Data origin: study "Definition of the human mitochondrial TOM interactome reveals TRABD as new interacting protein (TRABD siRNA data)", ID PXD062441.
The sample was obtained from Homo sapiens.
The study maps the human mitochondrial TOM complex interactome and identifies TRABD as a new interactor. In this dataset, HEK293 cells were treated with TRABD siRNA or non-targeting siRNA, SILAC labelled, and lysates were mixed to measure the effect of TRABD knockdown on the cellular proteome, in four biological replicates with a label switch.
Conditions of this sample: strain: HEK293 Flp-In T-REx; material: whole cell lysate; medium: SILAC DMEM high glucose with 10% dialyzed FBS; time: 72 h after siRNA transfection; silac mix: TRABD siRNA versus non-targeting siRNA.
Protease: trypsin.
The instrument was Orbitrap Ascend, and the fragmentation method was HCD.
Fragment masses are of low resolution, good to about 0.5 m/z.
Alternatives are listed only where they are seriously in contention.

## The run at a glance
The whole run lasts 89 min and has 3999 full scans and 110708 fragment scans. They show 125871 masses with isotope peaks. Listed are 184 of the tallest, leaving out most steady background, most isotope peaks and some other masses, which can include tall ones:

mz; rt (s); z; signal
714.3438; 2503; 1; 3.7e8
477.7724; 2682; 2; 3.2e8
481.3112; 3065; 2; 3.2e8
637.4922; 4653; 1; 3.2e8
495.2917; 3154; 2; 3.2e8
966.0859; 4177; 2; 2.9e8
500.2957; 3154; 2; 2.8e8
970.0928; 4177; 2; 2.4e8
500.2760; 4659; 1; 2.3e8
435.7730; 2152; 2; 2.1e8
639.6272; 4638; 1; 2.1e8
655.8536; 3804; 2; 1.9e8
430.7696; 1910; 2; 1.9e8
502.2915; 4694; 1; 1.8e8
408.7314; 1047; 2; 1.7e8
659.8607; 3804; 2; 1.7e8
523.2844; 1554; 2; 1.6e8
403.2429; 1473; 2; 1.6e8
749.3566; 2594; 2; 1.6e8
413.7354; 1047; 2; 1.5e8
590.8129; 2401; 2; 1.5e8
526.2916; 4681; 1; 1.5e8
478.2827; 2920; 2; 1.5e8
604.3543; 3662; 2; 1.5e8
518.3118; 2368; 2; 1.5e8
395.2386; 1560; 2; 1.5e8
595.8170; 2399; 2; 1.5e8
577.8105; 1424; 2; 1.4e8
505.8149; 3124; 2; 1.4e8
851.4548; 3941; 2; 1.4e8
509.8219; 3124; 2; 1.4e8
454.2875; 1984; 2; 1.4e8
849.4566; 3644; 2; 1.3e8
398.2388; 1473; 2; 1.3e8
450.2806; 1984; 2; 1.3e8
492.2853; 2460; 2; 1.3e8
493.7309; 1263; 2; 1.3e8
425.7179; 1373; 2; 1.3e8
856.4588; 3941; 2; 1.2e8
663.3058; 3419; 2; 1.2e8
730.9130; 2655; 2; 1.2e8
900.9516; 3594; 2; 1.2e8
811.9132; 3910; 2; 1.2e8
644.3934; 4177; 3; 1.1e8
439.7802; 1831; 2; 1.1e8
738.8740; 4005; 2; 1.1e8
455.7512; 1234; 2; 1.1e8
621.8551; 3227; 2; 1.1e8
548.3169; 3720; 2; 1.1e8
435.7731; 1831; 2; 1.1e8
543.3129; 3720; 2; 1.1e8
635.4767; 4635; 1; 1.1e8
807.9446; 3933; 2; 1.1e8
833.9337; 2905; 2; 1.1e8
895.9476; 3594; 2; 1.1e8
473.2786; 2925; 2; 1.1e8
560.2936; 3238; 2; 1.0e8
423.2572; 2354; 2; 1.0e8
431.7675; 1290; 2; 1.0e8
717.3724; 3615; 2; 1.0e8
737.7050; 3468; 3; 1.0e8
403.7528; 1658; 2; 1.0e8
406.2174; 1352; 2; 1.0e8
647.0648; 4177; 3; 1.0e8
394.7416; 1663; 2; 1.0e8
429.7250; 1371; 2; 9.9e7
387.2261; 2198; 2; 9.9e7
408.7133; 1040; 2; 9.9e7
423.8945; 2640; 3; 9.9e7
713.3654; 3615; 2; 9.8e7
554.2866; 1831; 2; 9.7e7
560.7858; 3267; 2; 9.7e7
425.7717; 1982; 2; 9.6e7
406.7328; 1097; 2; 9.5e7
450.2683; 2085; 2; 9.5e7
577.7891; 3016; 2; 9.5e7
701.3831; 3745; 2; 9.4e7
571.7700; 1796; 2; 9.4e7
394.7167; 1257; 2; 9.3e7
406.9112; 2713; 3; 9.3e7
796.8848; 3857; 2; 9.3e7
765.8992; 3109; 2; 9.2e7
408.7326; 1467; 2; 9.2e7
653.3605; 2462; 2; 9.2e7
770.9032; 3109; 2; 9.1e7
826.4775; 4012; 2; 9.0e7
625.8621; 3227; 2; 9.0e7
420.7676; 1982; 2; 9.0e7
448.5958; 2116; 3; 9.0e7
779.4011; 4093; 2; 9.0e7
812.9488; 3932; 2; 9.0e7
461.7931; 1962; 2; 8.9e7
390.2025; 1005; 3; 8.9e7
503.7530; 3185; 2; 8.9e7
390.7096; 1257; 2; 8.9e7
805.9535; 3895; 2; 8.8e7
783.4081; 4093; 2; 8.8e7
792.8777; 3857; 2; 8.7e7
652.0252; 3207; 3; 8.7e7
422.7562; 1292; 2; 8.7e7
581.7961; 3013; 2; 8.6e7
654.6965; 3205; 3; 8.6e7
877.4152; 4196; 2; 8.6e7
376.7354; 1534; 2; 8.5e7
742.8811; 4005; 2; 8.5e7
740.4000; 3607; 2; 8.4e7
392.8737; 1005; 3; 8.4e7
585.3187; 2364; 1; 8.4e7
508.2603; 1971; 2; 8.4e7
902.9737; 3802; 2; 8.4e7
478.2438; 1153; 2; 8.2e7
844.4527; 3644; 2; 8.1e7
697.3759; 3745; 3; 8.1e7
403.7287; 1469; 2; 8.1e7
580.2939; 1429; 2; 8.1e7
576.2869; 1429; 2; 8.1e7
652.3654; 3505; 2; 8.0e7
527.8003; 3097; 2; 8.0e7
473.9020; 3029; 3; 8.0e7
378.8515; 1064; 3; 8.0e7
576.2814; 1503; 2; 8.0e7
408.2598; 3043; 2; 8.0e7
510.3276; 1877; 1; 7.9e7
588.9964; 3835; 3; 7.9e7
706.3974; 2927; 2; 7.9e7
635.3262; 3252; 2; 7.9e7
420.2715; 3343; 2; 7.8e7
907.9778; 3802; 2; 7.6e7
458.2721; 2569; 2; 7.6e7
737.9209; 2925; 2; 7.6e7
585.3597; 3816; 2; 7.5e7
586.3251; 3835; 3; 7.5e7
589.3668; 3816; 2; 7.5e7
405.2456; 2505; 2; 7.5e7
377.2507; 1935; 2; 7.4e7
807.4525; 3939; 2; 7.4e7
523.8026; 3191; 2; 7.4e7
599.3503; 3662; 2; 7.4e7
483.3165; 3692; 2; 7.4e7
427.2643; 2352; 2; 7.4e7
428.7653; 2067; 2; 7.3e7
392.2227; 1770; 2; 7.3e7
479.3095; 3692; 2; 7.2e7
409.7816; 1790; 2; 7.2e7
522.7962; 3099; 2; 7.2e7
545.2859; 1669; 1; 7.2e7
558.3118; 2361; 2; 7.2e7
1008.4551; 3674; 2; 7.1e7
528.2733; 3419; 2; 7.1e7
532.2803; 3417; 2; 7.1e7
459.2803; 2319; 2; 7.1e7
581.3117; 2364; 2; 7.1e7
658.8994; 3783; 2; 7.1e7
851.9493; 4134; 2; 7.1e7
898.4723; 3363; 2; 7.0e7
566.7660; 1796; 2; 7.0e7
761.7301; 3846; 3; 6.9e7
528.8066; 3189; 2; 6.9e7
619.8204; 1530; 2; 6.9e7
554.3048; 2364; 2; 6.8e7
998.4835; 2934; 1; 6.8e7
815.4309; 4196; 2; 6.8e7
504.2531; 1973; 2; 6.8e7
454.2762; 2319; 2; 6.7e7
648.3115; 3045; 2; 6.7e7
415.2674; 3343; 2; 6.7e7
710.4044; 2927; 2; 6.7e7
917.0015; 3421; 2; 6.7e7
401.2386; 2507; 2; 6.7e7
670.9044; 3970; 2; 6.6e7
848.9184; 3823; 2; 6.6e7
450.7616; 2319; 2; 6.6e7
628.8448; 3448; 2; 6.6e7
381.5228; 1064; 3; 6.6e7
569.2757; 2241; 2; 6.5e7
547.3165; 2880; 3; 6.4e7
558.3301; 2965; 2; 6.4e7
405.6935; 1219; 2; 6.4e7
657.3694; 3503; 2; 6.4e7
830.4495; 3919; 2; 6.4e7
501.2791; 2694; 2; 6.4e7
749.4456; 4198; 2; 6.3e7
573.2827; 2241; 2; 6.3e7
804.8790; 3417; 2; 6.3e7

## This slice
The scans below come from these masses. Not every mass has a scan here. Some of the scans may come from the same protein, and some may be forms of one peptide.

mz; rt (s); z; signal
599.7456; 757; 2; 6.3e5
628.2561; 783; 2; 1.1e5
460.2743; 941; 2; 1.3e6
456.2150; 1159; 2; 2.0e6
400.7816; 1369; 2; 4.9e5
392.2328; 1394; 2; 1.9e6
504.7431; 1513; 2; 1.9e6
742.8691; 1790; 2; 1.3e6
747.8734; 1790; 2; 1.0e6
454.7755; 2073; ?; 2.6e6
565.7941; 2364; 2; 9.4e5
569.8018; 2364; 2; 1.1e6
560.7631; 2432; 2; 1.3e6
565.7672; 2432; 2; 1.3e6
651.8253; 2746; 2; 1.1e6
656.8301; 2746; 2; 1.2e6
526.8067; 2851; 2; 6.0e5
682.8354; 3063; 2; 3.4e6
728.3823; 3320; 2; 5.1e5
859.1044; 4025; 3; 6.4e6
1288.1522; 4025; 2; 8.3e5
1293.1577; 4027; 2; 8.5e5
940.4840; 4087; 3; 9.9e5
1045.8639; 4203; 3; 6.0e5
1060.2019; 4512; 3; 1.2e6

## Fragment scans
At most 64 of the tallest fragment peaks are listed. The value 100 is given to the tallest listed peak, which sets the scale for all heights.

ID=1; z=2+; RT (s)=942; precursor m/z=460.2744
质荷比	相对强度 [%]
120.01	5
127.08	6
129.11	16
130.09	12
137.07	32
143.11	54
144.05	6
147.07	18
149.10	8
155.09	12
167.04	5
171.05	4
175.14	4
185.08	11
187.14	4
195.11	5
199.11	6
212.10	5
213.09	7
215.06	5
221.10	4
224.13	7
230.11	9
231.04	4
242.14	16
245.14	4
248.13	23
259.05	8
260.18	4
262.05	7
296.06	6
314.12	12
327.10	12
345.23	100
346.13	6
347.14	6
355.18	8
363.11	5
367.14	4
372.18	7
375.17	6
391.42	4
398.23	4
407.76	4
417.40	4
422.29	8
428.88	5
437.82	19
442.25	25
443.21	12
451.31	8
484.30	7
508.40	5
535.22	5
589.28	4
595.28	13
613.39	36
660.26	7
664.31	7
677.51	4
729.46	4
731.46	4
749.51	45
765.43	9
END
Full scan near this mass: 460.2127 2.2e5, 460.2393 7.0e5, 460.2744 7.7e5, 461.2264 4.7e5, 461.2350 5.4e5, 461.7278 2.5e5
Sequence: ELGEK[Label:13C(6)15N(2)]LSK[Label:13C(6)15N(2)]
Certainty: 55%
Lower-ranked matches: -
Source protein: Protein disulfide-isomerase A3 (PDIA3, P30101), if the peptide is right
Annotation:
m/z 137.07: y1-H2O
m/z 242.14: y2
m/z 155.09: y1
m/z 765.43: b7
m/z 355.18: y3
m/z 451.31: precursor-H2O++
m/z 224.13: y2-H2O
m/z 215.06: a2
m/z 677.51: y6

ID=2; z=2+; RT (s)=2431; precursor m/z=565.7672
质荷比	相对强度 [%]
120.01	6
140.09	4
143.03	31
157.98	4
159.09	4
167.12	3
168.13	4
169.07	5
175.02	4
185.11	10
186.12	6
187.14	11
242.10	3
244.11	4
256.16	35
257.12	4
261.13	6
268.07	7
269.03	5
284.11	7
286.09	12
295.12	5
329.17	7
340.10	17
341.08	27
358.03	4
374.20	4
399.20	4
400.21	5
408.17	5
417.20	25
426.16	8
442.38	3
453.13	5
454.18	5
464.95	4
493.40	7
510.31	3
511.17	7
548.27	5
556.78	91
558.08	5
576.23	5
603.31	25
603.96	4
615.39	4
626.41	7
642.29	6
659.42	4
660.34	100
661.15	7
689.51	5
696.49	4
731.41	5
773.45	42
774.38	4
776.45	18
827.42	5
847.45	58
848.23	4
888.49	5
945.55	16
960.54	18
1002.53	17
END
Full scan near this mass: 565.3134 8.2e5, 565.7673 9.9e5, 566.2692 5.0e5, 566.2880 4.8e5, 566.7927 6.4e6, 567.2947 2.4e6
Sequence: QGGDLGWMTR[Label:13C(6)15N(4)]
Certainty: 99%
Lower-ranked matches: -
Source protein: Peptidyl-prolyl cis-trans isomerase NIMA-interacting 4 (PIN4, Q9Y237)
Annotation:
m/z 660.34: y5
m/z 556.78: precursor-H2O++
m/z 773.45: y6
m/z 341.08: b4-NH3
m/z 417.20: y3
m/z 603.31: y4
m/z 340.10: b4-H2O
m/z 1002.53: y9
m/z 945.55: y8
m/z 286.09: y2
m/z 185.11: y1
m/z 511.17: b6-NH3
m/z 661.15: y5 isotope
m/z 642.29: y5-H2O
m/z 186.12: b2
m/z 169.07: b2-NH3
m/z 454.18: b5-NH3
m/z 888.49: y7
m/z 827.42: b8-H2O
m/z 400.21: y3-NH3
m/z 453.13: b5-H2O
m/z 159.09: immonium W
m/z 774.38: y6 isotope
m/z 399.20: y3-H2O
m/z 167.12: y1-H2O
m/z 510.31: b6-H2O

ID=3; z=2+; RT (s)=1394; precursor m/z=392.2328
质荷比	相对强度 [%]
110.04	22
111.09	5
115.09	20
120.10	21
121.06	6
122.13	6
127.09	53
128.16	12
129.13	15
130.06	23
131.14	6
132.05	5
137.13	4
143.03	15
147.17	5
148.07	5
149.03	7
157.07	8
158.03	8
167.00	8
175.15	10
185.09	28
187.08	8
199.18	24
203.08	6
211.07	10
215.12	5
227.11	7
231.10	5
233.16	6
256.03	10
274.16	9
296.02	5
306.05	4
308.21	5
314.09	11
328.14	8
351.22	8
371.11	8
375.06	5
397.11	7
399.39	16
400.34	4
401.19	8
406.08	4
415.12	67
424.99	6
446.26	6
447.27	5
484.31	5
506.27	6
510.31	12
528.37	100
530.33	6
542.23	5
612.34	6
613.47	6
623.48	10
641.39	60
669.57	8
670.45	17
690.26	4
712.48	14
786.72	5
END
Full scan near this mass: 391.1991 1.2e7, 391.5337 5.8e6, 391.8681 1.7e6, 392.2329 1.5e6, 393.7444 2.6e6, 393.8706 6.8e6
Sequence: AALLTER[Label:13C(6)15N(4)]
Certainty: 99%
Lower-ranked matches: -
Source protein: FACT complex subunit SPT16 (SUPT16H, Q9Y5B9) (or a close relative)
Annotation:
m/z 528.37: y4
m/z 415.12: y3
m/z 641.39: y5
m/z 185.09: y1
m/z 115.09: a2
m/z 143.03: b2
m/z 712.48: y6
m/z 510.31: y4-H2O
m/z 314.09: y2
m/z 256.03: b3
m/z 351.22: b4-H2O
m/z 167.00: y1-H2O
m/z 397.11: y3-H2O
m/z 296.02: y2-H2O

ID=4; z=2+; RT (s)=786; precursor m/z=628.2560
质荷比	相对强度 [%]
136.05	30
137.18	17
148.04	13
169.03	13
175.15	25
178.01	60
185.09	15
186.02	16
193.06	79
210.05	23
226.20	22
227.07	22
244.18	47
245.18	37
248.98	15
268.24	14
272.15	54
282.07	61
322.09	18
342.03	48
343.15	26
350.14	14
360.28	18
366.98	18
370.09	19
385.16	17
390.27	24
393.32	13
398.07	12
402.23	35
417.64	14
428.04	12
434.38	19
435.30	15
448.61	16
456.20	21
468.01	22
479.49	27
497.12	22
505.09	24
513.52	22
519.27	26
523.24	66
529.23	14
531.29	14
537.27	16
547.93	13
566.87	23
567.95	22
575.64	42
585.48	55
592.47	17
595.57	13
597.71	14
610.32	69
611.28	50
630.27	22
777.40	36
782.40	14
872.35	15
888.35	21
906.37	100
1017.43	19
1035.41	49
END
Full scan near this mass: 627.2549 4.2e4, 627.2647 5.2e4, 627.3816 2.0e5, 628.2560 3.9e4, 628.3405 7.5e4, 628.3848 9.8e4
Sequence: [Carbamidomethyl]-YEEEEEQSR
Certainty: 85%
Lower-ranked matches: -
Source protein: FACT complex subunit SPT16 (SUPT16H, Q9Y5B9)
Annotation:
m/z 906.37: y7
m/z 193.06: a1
m/z 1035.41: y8
m/z 244.18: y2-H2O
m/z 777.40: y6
m/z 136.05: immonium Y
m/z 519.27: y4
m/z 175.15: y1
m/z 390.27: y3
m/z 630.27: y5-H2O
m/z 1017.43: y8-H2O
m/z 322.09: a2
m/z 350.14: b2

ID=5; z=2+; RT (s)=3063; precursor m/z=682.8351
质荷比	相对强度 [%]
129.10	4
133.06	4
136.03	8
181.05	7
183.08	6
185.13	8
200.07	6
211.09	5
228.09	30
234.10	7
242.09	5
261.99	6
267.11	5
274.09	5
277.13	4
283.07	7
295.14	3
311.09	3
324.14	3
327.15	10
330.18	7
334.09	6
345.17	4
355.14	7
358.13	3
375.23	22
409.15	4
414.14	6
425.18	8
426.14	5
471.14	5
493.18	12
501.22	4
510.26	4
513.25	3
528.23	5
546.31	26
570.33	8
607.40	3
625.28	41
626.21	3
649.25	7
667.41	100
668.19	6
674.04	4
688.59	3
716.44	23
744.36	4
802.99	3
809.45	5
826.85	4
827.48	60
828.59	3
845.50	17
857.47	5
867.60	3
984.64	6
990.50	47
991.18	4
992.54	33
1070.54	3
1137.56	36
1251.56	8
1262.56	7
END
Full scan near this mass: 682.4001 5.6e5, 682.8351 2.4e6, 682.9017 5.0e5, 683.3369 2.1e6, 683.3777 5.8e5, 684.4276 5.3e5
Sequence: INFYC[Carbamidomethyl]PGSALGR[Label:13C(6)15N(4)]
Certainty: 99%
Lower-ranked matches: -
Source protein: FACT complex subunit SPT16 (SUPT16H, Q9Y5B9)
Annotation:
m/z 667.41: y7
m/z 827.48: y8
m/z 990.50: y9
m/z 1137.56: y10
m/z 228.09: b2
m/z 375.23: b3
m/z 1251.56: y11
m/z 185.13: y1
m/z 136.03: immonium Y
m/z 570.33: y6
m/z 355.14: y3
m/z 200.07: a2
m/z 211.09: b2-NH3
m/z 242.09: y2
m/z 809.45: y8-H2O
m/z 510.26: a4
m/z 358.13: b3-NH3
m/z 513.25: y5
m/z 828.59: y8 isotope

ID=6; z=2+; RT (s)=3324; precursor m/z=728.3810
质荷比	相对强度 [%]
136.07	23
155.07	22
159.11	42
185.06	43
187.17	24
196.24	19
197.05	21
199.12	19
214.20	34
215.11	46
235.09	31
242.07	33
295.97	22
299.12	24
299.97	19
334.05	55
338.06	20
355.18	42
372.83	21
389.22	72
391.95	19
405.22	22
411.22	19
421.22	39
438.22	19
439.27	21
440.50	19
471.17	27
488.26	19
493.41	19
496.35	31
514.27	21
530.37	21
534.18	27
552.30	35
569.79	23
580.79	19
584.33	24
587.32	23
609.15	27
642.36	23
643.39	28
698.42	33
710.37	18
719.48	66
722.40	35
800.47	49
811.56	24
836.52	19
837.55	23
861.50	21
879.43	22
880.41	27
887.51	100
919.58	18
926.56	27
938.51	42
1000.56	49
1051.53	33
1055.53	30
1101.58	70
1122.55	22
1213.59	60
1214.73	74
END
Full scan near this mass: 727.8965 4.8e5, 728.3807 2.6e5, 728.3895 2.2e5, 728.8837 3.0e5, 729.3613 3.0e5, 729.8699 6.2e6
Sequence: LEGTEDLSDVLVR[Label:13C(6)15N(4)]
Certainty: 99%
Lower-ranked matches: -
Source protein: Condensin complex subunit 2 (NCAPH, Q15003)
Annotation:
m/z 719.48: precursor-H2O++
m/z 1213.59: y11
m/z 215.11: a2
m/z 185.06: y1
m/z 698.42: y6
m/z 496.35: y4
m/z 1055.53: y9
m/z 926.56: y8
m/z 811.56: y7
m/z 530.37: b5

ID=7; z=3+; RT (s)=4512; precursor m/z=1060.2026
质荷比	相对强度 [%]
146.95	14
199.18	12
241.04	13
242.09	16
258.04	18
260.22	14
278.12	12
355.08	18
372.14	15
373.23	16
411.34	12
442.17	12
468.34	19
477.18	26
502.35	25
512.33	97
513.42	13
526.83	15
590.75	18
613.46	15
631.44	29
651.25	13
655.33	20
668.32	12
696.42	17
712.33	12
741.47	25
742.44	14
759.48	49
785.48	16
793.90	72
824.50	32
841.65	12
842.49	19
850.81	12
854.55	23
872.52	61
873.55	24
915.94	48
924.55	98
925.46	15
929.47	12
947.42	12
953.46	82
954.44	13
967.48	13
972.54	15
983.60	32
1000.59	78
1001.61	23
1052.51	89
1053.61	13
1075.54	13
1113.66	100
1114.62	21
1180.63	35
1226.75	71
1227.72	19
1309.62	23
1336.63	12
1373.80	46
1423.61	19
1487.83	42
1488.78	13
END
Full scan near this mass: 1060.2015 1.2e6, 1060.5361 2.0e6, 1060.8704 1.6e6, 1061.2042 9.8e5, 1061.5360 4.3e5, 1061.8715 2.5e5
Sequence: TLM[Carbamidomethyl]VDPSQEVQENYNFLLQLQEELLK
Certainty: 35%
Lower-ranked matches: [Carbamidomethyl]-TLMVDPSQEVQENYNFLLQLQEELLK, 10%; TLMVD[Carbamidomethyl]PSQEVQENYNFLLQLQEELLK, 5%
Same sequence; the site is what is uncertain.
Source protein: FACT complex subunit SPT16 (SUPT16H, Q9Y5B9), if the peptide is right
Annotation (first sequence):
m/z 1113.66: y9
m/z 1000.59: y8
m/z 1226.75: y10
m/z 872.52: y7
m/z 759.48: y6
m/z 1373.80: y11
m/z 1487.83: y12
m/z 1180.63: y19-H2O++
m/z 983.60: y8-NH3
m/z 631.44: y5
m/z 502.35: y4
m/z 741.47: y6-H2O
m/z 873.55: y7 isotope
m/z 1001.61: y8 isotope
m/z 854.55: y7-H2O
m/z 1114.62: y9 isotope
m/z 1227.72: y10 isotope
m/z 696.42: b6-H2O
m/z 373.23: y3
m/z 613.46: y5-H2O
m/z 260.22: y2
m/z 1488.78: y12 isotope
m/z 947.42: y15++
m/z 929.47: b8

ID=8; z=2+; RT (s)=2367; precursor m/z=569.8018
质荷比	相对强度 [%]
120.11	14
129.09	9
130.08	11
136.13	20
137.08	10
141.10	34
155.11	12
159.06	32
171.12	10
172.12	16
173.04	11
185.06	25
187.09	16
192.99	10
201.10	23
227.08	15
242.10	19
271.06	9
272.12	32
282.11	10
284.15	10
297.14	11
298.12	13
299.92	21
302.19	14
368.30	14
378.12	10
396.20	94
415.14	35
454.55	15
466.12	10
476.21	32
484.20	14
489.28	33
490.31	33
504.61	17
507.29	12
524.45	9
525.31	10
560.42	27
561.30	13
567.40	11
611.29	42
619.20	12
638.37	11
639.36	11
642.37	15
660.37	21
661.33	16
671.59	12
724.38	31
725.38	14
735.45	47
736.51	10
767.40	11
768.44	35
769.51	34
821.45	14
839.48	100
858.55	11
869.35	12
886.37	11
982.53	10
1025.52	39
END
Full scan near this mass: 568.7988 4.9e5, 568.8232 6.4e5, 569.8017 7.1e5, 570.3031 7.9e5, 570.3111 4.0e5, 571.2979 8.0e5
Sequence: IWDISQPGSK[Label:13C(6)15N(2)]
Certainty: 99%
Lower-ranked matches: -
Source protein: Transducin-like enhancer protein 3 (TLE3, Q04726)
Annotation:
m/z 839.48: y8
m/z 396.20: y4
m/z 611.29: y6
m/z 1025.52: y9
m/z 415.14: b3
m/z 159.06: immonium W
m/z 272.12: a2
m/z 724.38: y7
m/z 242.10: y2
m/z 155.11: y1
m/z 282.11: b2-H2O or y3-NH3

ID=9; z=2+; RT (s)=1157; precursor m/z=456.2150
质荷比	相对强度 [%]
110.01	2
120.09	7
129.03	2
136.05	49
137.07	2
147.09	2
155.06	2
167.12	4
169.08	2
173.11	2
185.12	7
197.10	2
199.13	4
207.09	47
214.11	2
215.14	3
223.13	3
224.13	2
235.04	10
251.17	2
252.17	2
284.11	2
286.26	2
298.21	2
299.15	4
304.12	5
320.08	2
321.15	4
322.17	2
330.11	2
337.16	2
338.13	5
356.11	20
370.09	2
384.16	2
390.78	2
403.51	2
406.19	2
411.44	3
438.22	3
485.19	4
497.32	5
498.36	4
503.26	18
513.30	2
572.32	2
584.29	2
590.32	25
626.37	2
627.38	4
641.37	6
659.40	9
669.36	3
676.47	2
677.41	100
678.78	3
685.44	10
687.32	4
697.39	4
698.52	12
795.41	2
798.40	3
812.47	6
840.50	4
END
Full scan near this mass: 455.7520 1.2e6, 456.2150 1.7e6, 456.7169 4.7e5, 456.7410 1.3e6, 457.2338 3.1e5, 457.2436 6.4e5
Sequence: AYSSFGGGR[Label:13C(6)15N(4)]
Certainty: 99%
Lower-ranked matches: -
Source protein: Eukaryotic translation initiation factor 4H (EIF4H, Q15056)
Annotation:
m/z 677.41: y7
m/z 136.05: immonium Y
m/z 207.09: a2
m/z 590.32: y6
m/z 356.11: y4
m/z 503.26: y5
m/z 235.04: b2
m/z 659.40: y7-H2O
m/z 185.12: y1
m/z 120.09: immonium F
m/z 304.12: b3-H2O
m/z 167.12: y1-H2O
m/z 299.15: y3
m/z 840.50: y8
m/z 252.17: y5++
m/z 322.17: b3

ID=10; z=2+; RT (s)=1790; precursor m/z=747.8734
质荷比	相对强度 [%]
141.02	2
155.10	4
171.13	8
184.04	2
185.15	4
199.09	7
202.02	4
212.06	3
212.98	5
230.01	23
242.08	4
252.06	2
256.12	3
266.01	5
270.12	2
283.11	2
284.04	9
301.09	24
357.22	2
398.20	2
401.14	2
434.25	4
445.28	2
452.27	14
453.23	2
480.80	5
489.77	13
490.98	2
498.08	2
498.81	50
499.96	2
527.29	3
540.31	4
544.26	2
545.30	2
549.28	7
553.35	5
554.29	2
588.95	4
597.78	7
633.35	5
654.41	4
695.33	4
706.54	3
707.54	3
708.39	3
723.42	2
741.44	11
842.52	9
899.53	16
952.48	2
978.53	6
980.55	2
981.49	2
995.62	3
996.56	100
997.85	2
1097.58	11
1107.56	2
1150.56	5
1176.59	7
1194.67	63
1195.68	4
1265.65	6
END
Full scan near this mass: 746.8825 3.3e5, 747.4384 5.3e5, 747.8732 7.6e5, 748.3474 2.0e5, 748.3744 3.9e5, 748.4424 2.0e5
Sequence: NDAPTPGTSTTPGLR[Label:13C(6)15N(4)]
Certainty: 99%
Lower-ranked matches: -
Source protein: Transducin-like enhancer protein 3 (TLE3, Q04726)
Annotation:
m/z 996.56: y10
m/z 1194.67: y12
m/z 498.81: y10++
m/z 301.09: b3
m/z 230.01: b2
m/z 899.53: y9
m/z 452.27: y4
m/z 489.77: y10-H2O++
m/z 741.44: y7
m/z 1097.58: y11
m/z 284.04: b3-NH3
m/z 842.52: y8
m/z 549.28: y11++
m/z 1176.59: y12-H2O
m/z 978.53: y10-H2O
m/z 1265.65: y13
m/z 553.35: y5
m/z 633.35: y13++
m/z 212.98: b2-NH3
m/z 434.25: y4-H2O
m/z 202.02: a2
m/z 654.41: y6
m/z 1195.68: y12 isotope
m/z 185.15: y1
m/z 212.06: b2-H2O
m/z 283.11: b3-H2O
m/z 398.20: b4
m/z 453.23: y4 isotope
m/z 723.42: y7-H2O
m/z 554.29: y5 isotope

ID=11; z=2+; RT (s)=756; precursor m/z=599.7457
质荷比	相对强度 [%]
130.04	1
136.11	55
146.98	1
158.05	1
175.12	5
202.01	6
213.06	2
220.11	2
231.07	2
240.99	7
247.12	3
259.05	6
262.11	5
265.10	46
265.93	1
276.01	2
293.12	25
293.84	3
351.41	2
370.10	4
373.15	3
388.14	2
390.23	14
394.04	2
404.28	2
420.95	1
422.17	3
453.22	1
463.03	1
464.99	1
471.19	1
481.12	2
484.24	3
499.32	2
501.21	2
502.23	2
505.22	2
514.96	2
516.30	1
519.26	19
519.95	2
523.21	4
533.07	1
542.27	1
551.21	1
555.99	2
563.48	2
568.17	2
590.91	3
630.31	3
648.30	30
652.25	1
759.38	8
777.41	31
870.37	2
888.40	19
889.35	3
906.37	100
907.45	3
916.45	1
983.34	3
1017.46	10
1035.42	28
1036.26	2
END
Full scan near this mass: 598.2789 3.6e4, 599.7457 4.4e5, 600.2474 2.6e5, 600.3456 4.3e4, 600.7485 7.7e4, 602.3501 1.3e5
Compared with scan 4, this peptide measures about 57.02 Da lighter. Shared peaks include scan 4's y1, y3, y4, y6, y7 and y8. Moved by the same mass: that scan's b2 to 293.12.
Sequence: YEEEEEQSR
Certainty: 99%
Lower-ranked matches: -
Source protein: FACT complex subunit SPT16 (SUPT16H, Q9Y5B9)
Annotation:
m/z 906.37: y7
m/z 265.10: a2
m/z 777.41: y6
m/z 648.30: y5
m/z 1035.42: y8
m/z 293.12: b2
m/z 888.40: y7-H2O
m/z 519.26: y4
m/z 390.23: y3
m/z 1017.46: y8-H2O
m/z 759.38: y6-H2O
m/z 175.12: y1
m/z 262.11: y2
m/z 523.21: a4
m/z 422.17: b3
m/z 907.45: y7 isotope
m/z 373.15: y3-NH3
m/z 630.31: y5-H2O
m/z 590.91: precursor-H2O++
m/z 501.21: y4-H2O
m/z 1036.26: y8 isotope
m/z 551.21: b4

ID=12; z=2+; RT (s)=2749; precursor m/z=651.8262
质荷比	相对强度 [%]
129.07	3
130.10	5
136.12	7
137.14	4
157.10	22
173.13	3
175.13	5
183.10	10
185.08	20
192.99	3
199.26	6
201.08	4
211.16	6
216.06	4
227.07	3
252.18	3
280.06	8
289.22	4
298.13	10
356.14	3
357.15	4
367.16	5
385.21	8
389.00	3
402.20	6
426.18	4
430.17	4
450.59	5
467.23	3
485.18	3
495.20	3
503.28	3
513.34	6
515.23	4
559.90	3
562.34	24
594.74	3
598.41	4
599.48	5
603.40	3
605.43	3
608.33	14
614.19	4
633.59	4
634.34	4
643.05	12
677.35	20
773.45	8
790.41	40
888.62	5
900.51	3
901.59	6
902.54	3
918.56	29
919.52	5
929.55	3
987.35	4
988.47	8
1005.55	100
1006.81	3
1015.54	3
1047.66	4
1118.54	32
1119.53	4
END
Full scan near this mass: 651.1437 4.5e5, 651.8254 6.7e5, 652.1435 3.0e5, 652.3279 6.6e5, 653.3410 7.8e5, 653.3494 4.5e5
Sequence: SPISQLDC[Carbamidomethyl]LNR
Certainty: 99%
Lower-ranked matches: -
Source protein: Transducin-like enhancer protein 3 (TLE3, Q04726)
Annotation:
m/z 1005.55: y8
m/z 790.41: y6
m/z 1118.54: y9
m/z 918.56: y7
m/z 562.34: y4
m/z 157.10: a2 or y1-H2O
m/z 677.35: y5
m/z 185.08: b2
m/z 608.33: b6-H2O or y10++
m/z 643.05: precursor-H2O++
m/z 298.13: b3
m/z 773.45: y6-NH3
m/z 988.47: y8-NH3
m/z 402.20: y3
m/z 513.34: b5
m/z 367.16: b4-H2O
m/z 175.13: y1
m/z 919.52: y7 isotope
m/z 289.22: y2
m/z 357.15: a4
m/z 1119.53: y9 isotope
m/z 598.41: a6
m/z 495.20: b5-H2O
m/z 503.28: y8++
m/z 900.51: y7-H2O
m/z 559.90: y9++

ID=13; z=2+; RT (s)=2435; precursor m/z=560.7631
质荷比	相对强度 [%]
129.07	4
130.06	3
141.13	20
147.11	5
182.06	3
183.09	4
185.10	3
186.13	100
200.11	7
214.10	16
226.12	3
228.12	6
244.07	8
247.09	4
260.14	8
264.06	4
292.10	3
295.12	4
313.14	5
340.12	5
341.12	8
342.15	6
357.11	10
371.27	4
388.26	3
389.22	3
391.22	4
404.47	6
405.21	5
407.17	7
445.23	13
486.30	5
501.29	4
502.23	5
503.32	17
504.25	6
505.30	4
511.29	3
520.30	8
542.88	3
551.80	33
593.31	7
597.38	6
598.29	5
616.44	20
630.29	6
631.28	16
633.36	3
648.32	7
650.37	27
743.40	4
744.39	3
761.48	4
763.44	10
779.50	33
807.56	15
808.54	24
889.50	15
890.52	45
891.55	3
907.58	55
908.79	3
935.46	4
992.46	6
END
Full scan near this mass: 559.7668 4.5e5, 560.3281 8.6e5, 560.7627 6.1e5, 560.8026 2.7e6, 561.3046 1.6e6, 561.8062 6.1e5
Compared with scan 2, this peptide measures about 10.01 Da lighter. Recurring here: that scan's b2. Shifted by that mass: that scan's y3 to 407.17, y4 to 593.31, y5 to 650.37, y6 to 763.44, y8 to 935.46.
Sequence: QGGDLGWMTR
Certainty: 99%
Lower-ranked matches: -
Source protein: Peptidyl-prolyl cis-trans isomerase NIMA-interacting 4 (PIN4, Q9Y237)
Annotation:
m/z 186.13: b2
m/z 551.80: precursor-H2O++
m/z 650.37: y5
m/z 763.44: y6
m/z 341.12: b4-NH3
m/z 407.17: y3
m/z 593.31: y4
m/z 992.46: y9
m/z 340.12: b4-H2O
m/z 935.46: y8
m/z 511.29: b6-NH3
m/z 633.36: y5-NH3
m/z 226.12: b3-NH3

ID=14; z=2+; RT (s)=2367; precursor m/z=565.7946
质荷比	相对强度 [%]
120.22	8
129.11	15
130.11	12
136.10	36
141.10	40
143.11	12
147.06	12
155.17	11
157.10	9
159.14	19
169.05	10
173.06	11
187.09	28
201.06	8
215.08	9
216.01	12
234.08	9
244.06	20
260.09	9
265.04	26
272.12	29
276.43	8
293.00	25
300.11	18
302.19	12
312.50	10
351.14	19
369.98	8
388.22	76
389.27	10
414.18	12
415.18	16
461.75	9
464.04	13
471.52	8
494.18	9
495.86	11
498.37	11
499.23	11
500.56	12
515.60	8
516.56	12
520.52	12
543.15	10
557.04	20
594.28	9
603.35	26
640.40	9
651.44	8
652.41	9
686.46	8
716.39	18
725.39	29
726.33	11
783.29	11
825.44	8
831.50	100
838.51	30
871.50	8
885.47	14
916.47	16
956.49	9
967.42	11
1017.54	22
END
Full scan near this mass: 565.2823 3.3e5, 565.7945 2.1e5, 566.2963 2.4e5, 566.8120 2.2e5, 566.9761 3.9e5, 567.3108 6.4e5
Relative to scan 8, the neutral mass is about 8.01 Da lighter. Shared peaks include scan 8's b3. Shifted by that mass: scan 8's y1 to 147.06, y2 to 234.08, y4 to 388.22, y6 to 603.35, y7 to 716.39.
Sequence: IWDISQPGSK
Certainty: 99%
Lower-ranked matches: -
Source protein: Transducin-like enhancer protein 3 (TLE3, Q04726)
Annotation:
m/z 831.50: y8
m/z 388.22: y4
m/z 725.39: b6-H2O
m/z 272.12: a2
m/z 603.35: y6
m/z 1017.54: y9
m/z 557.04: precursor-H2O++
m/z 159.14: immonium W
m/z 300.11: b2
m/z 716.39: y7
m/z 415.18: b3
m/z 129.11: y1-H2O
m/z 302.19: y6++
m/z 147.06: y1
m/z 967.42: b9-NH3
m/z 389.27: y4 isotope
m/z 956.49: a9
m/z 234.08: y2

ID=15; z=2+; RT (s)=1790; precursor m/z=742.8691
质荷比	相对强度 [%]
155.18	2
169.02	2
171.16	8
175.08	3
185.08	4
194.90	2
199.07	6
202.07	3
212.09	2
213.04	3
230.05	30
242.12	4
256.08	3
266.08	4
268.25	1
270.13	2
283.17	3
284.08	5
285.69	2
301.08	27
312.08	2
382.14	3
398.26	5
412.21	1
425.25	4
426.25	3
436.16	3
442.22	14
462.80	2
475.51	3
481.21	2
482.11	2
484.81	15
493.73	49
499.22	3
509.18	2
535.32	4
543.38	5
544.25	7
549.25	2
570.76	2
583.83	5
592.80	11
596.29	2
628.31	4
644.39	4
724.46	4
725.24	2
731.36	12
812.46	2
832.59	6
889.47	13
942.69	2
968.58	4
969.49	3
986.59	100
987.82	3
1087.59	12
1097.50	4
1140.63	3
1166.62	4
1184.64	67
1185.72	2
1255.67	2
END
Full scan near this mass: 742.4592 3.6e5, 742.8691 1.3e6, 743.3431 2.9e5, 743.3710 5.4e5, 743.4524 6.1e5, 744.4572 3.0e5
Against scan 10, this peptide measures about 10.01 Da lighter. Recurring here: that scan's b2, b3 and b4. Moved by the same mass: that scan's y1 to 175.08, y4 to 442.22, y5 to 543.38, y6 to 644.39, y7 to 731.36.
Sequence: NDAPTPGTSTTPGLR
Certainty: 99%
Lower-ranked matches: -
Source protein: Transducin-like enhancer protein 3 (TLE3, Q04726)
Annotation:
m/z 986.59: y10
m/z 1184.64: y12
m/z 493.73: y10++
m/z 230.05: b2
m/z 301.08: b3
m/z 484.81: y10-H2O++
m/z 442.22: y4
m/z 889.47: y9
m/z 731.36: y7
m/z 1087.59: y11
m/z 592.80: y12++
m/z 544.25: y11++
m/z 832.59: y8
m/z 284.08: b3-NH3
m/z 398.26: b4
m/z 543.38: y5
m/z 644.39: y6
m/z 628.31: y13++
m/z 425.25: y4-NH3
m/z 1166.62: y12-H2O
m/z 968.58: y10-H2O
m/z 213.04: b2-NH3
m/z 499.22: b5
m/z 175.08: y1
m/z 202.07: a2
m/z 283.17: b3-H2O
m/z 1140.63: b12
m/z 1255.67: y13
m/z 1185.72: y12 isotope
m/z 212.09: b2-H2O
m/z 481.21: b5-H2O
m/z 596.29: b6

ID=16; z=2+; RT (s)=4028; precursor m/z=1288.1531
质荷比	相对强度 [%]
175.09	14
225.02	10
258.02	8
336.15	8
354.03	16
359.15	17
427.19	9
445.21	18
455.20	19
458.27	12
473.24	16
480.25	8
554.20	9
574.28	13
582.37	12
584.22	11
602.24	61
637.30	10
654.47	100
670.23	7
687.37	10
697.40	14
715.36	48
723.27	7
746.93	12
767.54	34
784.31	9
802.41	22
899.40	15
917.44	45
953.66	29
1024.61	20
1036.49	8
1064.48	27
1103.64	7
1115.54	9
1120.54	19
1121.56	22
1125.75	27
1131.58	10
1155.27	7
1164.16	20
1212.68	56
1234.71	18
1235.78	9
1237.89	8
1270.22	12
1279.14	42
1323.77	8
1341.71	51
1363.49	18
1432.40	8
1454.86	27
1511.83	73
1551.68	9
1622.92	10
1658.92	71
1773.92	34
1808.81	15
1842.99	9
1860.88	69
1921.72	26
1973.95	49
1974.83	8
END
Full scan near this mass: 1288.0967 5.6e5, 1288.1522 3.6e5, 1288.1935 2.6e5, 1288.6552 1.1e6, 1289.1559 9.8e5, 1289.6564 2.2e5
Sequence: TFSHELSDFGLESTAGEIPVVAIR
Certainty: 99%
Lower-ranked matches: -
Source protein: Protein disulfide-isomerase A3 (PDIA3, P30101)
Annotation:
m/z 654.47: y6
m/z 1511.83: y15
m/z 1658.92: y16
m/z 1860.88: y18
m/z 602.24: b5
m/z 1212.68: y12
m/z 1341.71: y13
m/z 1973.95: y19
m/z 715.36: b6
m/z 917.44: b8
m/z 1279.14: precursor-H2O++
m/z 767.54: y7
m/z 1773.92: y17
m/z 953.66: y9
m/z 1125.75: y11
m/z 1454.86: y14
m/z 1064.48: b9
m/z 1121.56: b10
m/z 802.41: b7
m/z 1164.16: y22++
m/z 1024.61: y10
m/z 1120.54: y21++
m/z 455.20: b4-H2O
m/z 445.21: a4
m/z 1363.49: b12
m/z 1234.71: b11
m/z 359.15: y3
m/z 473.24: b4
m/z 1808.81: b17
m/z 899.40: b8-H2O
m/z 175.09: y1
m/z 697.40: b6-H2O
m/z 574.28: a5
m/z 458.27: y4
m/z 584.22: b5-H2O
m/z 687.37: a6
m/z 1842.99: y18-H2O
m/z 1551.68: b14
m/z 1235.78: b11 isotope
m/z 784.31: b7-H2O
m/z 1036.49: a9
m/z 1974.83: y19 isotope
m/z 1323.77: y13-H2O
m/z 1237.89: y23++
m/z 336.15: b3
m/z 1155.27: y22-H2O++
m/z 1103.64: b10-H2O

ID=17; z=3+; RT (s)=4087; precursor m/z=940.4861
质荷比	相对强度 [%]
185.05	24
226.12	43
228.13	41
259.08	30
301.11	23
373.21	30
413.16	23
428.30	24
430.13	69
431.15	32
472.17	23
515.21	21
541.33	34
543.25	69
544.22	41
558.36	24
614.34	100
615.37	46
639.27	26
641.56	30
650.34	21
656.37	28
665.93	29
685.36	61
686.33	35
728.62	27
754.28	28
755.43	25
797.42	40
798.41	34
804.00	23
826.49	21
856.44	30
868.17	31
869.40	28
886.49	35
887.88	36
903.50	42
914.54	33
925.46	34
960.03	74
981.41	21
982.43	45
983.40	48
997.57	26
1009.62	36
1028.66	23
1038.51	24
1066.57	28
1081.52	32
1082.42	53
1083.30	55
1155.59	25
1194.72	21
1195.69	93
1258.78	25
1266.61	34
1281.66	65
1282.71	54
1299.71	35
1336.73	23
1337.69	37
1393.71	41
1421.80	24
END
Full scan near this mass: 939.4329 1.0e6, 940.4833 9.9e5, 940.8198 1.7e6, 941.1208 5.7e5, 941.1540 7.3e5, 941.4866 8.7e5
Sequence: LNSDPQFVLAQNVGTTHDLLDIC[Carbamidomethyl]LK[Label:13C(6)15N(2)]
Certainty: 99%
Lower-ranked matches: -
Source protein: Bleomycin hydrolase (BLMH, Q13867)
Annotation:
m/z 1195.69: y21++
m/z 960.03: y17++
m/z 430.13: b4
m/z 1083.30: y19++
m/z 1082.42: b20++
m/z 903.50: y16++
m/z 1393.71: y12
m/z 228.13: b2
m/z 797.42: y21+++
m/z 1009.62: y18++
m/z 541.33: y4
m/z 868.17: y15++
m/z 656.37: y5
m/z 639.27: y5-NH3
m/z 997.57: y8
m/z 428.30: y3
m/z 1336.73: y11
m/z 413.16: b4-NH3
m/z 804.00: y14++

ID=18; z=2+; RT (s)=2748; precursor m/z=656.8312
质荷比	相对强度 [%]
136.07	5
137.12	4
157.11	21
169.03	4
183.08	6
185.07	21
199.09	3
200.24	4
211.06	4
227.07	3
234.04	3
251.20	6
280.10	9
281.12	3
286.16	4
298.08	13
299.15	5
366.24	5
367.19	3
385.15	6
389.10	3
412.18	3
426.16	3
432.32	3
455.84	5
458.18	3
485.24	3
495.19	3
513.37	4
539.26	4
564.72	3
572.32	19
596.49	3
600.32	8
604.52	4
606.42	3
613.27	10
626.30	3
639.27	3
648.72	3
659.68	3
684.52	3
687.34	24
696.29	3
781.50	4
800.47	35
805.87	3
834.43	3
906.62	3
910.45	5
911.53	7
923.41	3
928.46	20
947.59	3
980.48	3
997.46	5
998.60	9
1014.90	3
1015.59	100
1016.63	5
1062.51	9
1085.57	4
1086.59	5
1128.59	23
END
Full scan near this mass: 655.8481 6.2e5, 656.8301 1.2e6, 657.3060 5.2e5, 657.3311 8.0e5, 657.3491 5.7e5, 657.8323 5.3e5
Relative to scan 12, the neutral mass is about 10.01 Da heavier. The peaks in common include scan 12's b3 and b5. Shifted by that mass: that scan's y2 to 299.15, y3 to 412.18, y4 to 572.32, y5 to 687.34, y6 to 800.47.
Sequence: SPISQLDC[Carbamidomethyl]LNR[Label:13C(6)15N(4)]
Certainty: 99%
Lower-ranked matches: -
Source protein: Transducin-like enhancer protein 3 (TLE3, Q04726)
Annotation:
m/z 1015.59: y8
m/z 800.47: y6
m/z 687.34: y5
m/z 1128.59: y9 or b10
m/z 185.07: b2 or y1
m/z 157.11: a2
m/z 928.46: y7
m/z 572.32: y4
m/z 298.08: b3
m/z 613.27: y10++
m/z 280.10: b3-H2O
m/z 911.53: y7-NH3
m/z 385.15: b4
m/z 1016.63: y8 isotope
m/z 910.45: y7-H2O
m/z 299.15: y2
m/z 513.37: b5
m/z 495.19: b5-H2O
m/z 626.30: b6
m/z 412.18: y3
m/z 485.24: a5

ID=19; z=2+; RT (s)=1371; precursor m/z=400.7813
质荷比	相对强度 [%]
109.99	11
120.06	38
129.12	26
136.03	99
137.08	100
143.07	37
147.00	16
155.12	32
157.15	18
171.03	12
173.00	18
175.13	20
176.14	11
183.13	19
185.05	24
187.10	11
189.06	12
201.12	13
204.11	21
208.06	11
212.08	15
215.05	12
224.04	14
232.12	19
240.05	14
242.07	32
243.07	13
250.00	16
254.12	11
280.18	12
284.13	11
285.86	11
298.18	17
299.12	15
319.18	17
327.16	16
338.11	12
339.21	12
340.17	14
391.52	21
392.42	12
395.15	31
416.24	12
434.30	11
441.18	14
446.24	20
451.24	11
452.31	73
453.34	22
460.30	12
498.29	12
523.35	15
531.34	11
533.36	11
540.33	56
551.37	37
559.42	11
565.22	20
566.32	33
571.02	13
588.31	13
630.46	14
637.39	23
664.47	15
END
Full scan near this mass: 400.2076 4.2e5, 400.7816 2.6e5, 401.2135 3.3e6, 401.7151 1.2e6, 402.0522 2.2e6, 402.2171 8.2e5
Sequence: K[Label:13C(6)15N(2)]LVPLSK[Label:13C(6)15N(2)]
Certainty: 99%
Lower-ranked matches: -
Source protein: Protein MAK16 homolog (MAK16, Q9BXY0)
Annotation:
m/z 137.08: y1-H2O
m/z 452.31: y4
m/z 551.37: y5
m/z 242.07: y2
m/z 155.12: y1
m/z 453.34: y4 isotope
m/z 446.24: b4
m/z 232.12: b2-H2O
m/z 664.47: y6
m/z 533.36: y5-H2O
m/z 559.42: b5
m/z 434.30: y4-H2O

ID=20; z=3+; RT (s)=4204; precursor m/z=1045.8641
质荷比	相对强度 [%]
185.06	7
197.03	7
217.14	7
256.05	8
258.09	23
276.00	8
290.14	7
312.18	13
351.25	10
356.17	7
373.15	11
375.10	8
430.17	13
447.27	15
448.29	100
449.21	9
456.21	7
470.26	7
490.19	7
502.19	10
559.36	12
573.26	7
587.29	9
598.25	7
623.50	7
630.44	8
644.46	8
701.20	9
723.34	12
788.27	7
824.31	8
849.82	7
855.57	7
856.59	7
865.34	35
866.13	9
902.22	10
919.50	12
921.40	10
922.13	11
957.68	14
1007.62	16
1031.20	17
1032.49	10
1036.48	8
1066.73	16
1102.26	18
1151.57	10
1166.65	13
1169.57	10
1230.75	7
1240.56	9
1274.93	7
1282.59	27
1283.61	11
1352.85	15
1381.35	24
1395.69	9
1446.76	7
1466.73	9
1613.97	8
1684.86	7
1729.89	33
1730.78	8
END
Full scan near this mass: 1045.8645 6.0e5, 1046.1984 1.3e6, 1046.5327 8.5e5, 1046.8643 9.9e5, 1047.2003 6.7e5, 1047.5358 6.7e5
Sequence: GSMVGPFQEAAFALPVSGMDK[Label:13C(6)15N(2)]PVFTDPPVK[Label:13C(6)15N(2)]
Certainty: 99%
Lower-ranked matches: -
Source protein: Peptidyl-prolyl cis-trans isomerase NIMA-interacting 4 (PIN4, Q9Y237)
Annotation:
m/z 448.29: y4
m/z 865.34: y16++
m/z 1729.89: y16
m/z 1381.35: y26++
m/z 258.09: b3-H2O
m/z 1102.26: y21++
m/z 1031.20: y19++
m/z 1066.73: y20++
m/z 1007.62: y9
m/z 1352.85: y25++
m/z 957.68: y18++
m/z 1166.65: y22++
m/z 430.17: y4-H2O
m/z 922.13: y17++
m/z 921.40: y26+++
m/z 902.22: y25+++
m/z 351.25: y3
m/z 1240.56: y11-H2O
m/z 449.21: y4 isotope
m/z 1730.78: y16 isotope
m/z 276.00: b3
m/z 375.10: b4
m/z 856.59: y16-H2O++
m/z 1230.75: y23++
m/z 1446.76: y13

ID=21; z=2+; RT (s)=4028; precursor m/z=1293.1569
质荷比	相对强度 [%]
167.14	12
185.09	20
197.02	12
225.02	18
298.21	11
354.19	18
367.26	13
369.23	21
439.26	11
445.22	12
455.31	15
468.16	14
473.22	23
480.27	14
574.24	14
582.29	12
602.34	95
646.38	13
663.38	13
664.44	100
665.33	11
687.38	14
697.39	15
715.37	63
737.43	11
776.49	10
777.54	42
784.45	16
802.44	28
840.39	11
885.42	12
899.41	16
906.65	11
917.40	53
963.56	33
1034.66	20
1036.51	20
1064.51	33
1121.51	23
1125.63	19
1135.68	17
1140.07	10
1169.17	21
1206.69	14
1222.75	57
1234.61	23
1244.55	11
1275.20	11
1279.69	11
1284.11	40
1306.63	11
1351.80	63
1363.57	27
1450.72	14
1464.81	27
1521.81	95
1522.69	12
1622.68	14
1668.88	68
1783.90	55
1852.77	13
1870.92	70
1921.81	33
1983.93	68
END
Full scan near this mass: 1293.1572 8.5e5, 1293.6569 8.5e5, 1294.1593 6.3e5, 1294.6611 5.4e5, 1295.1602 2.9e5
Compared with scan 16, the neutral mass is about 10.01 Da heavier. The peaks in common include that scan's b5, b6, b7, b8, b9, b10, b11 and b12. Moved by the same mass: scan 16's y1 to 185.09, y3 to 369.23, y6 to 664.44, y7 to 777.54, y9 to 963.56.
Sequence: TFSHELSDFGLESTAGEIPVVAIR[Label:13C(6)15N(4)]
Certainty: 99%
Lower-ranked matches: -
Source protein: Protein disulfide-isomerase A3 (PDIA3, P30101)
Annotation:
m/z 664.44: y6
m/z 1521.81: y15
m/z 602.34: b5
m/z 1870.92: y18
m/z 1983.93: y19
m/z 1668.88: y16
m/z 1351.80: y13
m/z 715.37: b6
m/z 1222.75: y12
m/z 1783.90: y17
m/z 917.40: b8
m/z 777.54: y7
m/z 1284.11: precursor-H2O++
m/z 1064.51: b9
m/z 1921.81: b18
m/z 963.56: y9
m/z 802.44: b7
m/z 1464.81: y14
m/z 1363.57: b12
m/z 1234.61: b11
m/z 473.22: b4
m/z 1121.51: b10
m/z 369.23: y3
m/z 1169.17: y22++
m/z 1036.51: a9
m/z 1034.66: y10
m/z 185.09: y1
m/z 1125.63: y21++
m/z 1135.68: y11
m/z 784.45: b7-H2O
m/z 899.41: b8-H2O
m/z 697.39: b6-H2O
m/z 455.31: b4-H2O
m/z 574.24: a5
m/z 1622.68: b15
m/z 687.38: a6
m/z 1450.72: b13
m/z 646.38: y6-H2O
m/z 1522.69: y15 isotope
m/z 445.22: a4
m/z 167.14: y1-H2O
m/z 840.39: b16++
m/z 298.21: y2
m/z 665.33: y6 isotope
m/z 906.65: y8
m/z 776.49: b14++

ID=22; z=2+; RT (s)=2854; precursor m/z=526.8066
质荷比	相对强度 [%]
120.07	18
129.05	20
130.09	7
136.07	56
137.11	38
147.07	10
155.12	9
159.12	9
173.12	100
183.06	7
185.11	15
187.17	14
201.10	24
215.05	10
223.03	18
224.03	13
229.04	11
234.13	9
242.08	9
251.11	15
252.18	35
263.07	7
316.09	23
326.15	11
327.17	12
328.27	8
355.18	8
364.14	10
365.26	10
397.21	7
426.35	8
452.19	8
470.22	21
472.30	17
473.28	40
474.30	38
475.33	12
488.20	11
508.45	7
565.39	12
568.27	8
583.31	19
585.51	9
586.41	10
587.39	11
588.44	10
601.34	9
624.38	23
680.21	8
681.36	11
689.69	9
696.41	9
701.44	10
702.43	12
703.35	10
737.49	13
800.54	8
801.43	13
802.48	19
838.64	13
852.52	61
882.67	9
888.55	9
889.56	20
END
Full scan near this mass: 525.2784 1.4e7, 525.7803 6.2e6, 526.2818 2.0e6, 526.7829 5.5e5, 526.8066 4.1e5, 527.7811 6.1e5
Sequence: SIDISATIPK[Label:13C(6)15N(2)]
Certainty: 99%
Lower-ranked matches: -
Source protein: Condensin complex subunit 2 (NCAPH, Q15003)
Annotation:
m/z 173.12: a2
m/z 852.52: y8
m/z 252.18: y2
m/z 201.10: b2
m/z 624.38: y6
m/z 316.09: b3
m/z 801.43: b8
m/z 737.49: y7
m/z 587.39: b6
m/z 365.26: y3
m/z 234.13: y2-H2O
m/z 155.12: y1
m/z 183.06: b2-H2O

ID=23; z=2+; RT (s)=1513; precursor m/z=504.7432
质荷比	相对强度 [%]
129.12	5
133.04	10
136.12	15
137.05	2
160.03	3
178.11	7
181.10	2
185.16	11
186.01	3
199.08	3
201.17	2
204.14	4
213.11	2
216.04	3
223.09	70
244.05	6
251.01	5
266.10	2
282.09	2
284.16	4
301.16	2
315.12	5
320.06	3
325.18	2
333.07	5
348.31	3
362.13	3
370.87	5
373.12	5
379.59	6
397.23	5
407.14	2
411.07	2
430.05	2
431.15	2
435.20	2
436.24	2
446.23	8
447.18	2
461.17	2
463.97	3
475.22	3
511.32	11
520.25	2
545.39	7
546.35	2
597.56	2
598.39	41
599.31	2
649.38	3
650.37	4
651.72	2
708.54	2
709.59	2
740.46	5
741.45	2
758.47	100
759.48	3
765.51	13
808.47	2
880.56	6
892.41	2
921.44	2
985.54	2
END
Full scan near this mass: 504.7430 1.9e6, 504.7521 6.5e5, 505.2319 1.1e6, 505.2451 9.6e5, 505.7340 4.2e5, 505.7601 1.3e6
Sequence: SYC[Carbamidomethyl]SNLVR[Label:13C(6)15N(4)]
Certainty: 99%
Lower-ranked matches: -
Source protein: FACT complex subunit SPT16 (SUPT16H, Q9Y5B9)
Annotation:
m/z 758.47: y6
m/z 223.09: a2
m/z 598.39: y5
m/z 136.12: immonium Y
m/z 511.32: y4
m/z 185.16: y1
m/z 251.01: b2
m/z 397.23: y3
m/z 740.46: y6-H2O
m/z 284.16: y2
m/z 759.48: y6 isotope
m/z 741.45: y6-H2O isotope
m/z 921.44: y7
m/z 599.31: y5 isotope

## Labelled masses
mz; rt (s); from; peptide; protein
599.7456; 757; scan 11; YEEEEEQSR; SUPT16H
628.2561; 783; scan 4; [Carbamidomethyl]-YEEEEEQSR; SUPT16H
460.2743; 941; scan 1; ELGEK[Label:13C(6)15N(2)]LSK[Label:13C(6)15N(2)] (uncertain); PDIA3, if the peptide is right
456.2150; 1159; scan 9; AYSSFGGGR[Label:13C(6)15N(4)]; EIF4H
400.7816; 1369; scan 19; K[Label:13C(6)15N(2)]LVPLSK[Label:13C(6)15N(2)]; MAK16
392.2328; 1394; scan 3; AALLTER[Label:13C(6)15N(4)]; SUPT16H (or a close relative)
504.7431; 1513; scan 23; SYC[Carbamidomethyl]SNLVR[Label:13C(6)15N(4)]; SUPT16H
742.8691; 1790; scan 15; NDAPTPGTSTTPGLR; TLE3
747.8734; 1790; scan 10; NDAPTPGTSTTPGLR[Label:13C(6)15N(4)]; TLE3
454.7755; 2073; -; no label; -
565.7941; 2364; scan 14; IWDISQPGSK; TLE3
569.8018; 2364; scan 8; IWDISQPGSK[Label:13C(6)15N(2)]; TLE3
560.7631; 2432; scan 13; QGGDLGWMTR; PIN4
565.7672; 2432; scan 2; QGGDLGWMTR[Label:13C(6)15N(4)]; PIN4
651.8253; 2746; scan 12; SPISQLDC[Carbamidomethyl]LNR; TLE3
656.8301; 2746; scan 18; SPISQLDC[Carbamidomethyl]LNR[Label:13C(6)15N(4)]; TLE3
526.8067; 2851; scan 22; SIDISATIPK[Label:13C(6)15N(2)]; NCAPH
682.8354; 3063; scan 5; INFYC[Carbamidomethyl]PGSALGR[Label:13C(6)15N(4)]; SUPT16H
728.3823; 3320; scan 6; LEGTEDLSDVLVR[Label:13C(6)15N(4)]; NCAPH
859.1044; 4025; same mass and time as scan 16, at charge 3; TFSHELSDFGLESTAGEIPVVAIR; PDIA3
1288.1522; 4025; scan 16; TFSHELSDFGLESTAGEIPVVAIR; PDIA3
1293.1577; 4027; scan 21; TFSHELSDFGLESTAGEIPVVAIR[Label:13C(6)15N(4)]; PDIA3
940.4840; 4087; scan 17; LNSDPQFVLAQNVGTTHDLLDIC[Carbamidomethyl]LK[Label:13C(6)15N(2)]; BLMH
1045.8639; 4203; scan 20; GSMVGPFQEAAFALPVSGMDK[Label:13C(6)15N(2)]PVFTDPPVK[Label:13C(6)15N(2)]; PIN4
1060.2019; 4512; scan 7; TLM[Carbamidomethyl]VDPSQEVQENYNFLLQLQEELLK (only a guess); SUPT16H, if the peptide is right

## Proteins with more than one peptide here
- Scans 2, 13 and 20: 2 peptides of Peptidyl-prolyl cis-trans isomerase NIMA-interacting 4 (PIN4, Q9Y237). These scans cover residues 78-117 of its 131 residues.
- Scans 3, 4, 5, 11 and 23: 4 peptides of FACT complex subunit SPT16 (SUPT16H, Q9Y5B9). These scans cover residues 281-288, 457-463, 570-581 and 1006-1014 of its 1047 residues. 1 of the peptides could also come from a close relative. Scan 7 may belong here too.
- Scans 6 and 22: 2 peptides of Condensin complex subunit 2 (NCAPH, Q15003). These scans cover residues 92-101 and 726-738 of its 741 residues.
- Scans 8, 10, 12, 14, 15 and 18: 3 peptides of Transducin-like enhancer protein 3 (TLE3, Q04726). These scans cover residues 324-338 and 511-531 of its 772 residues.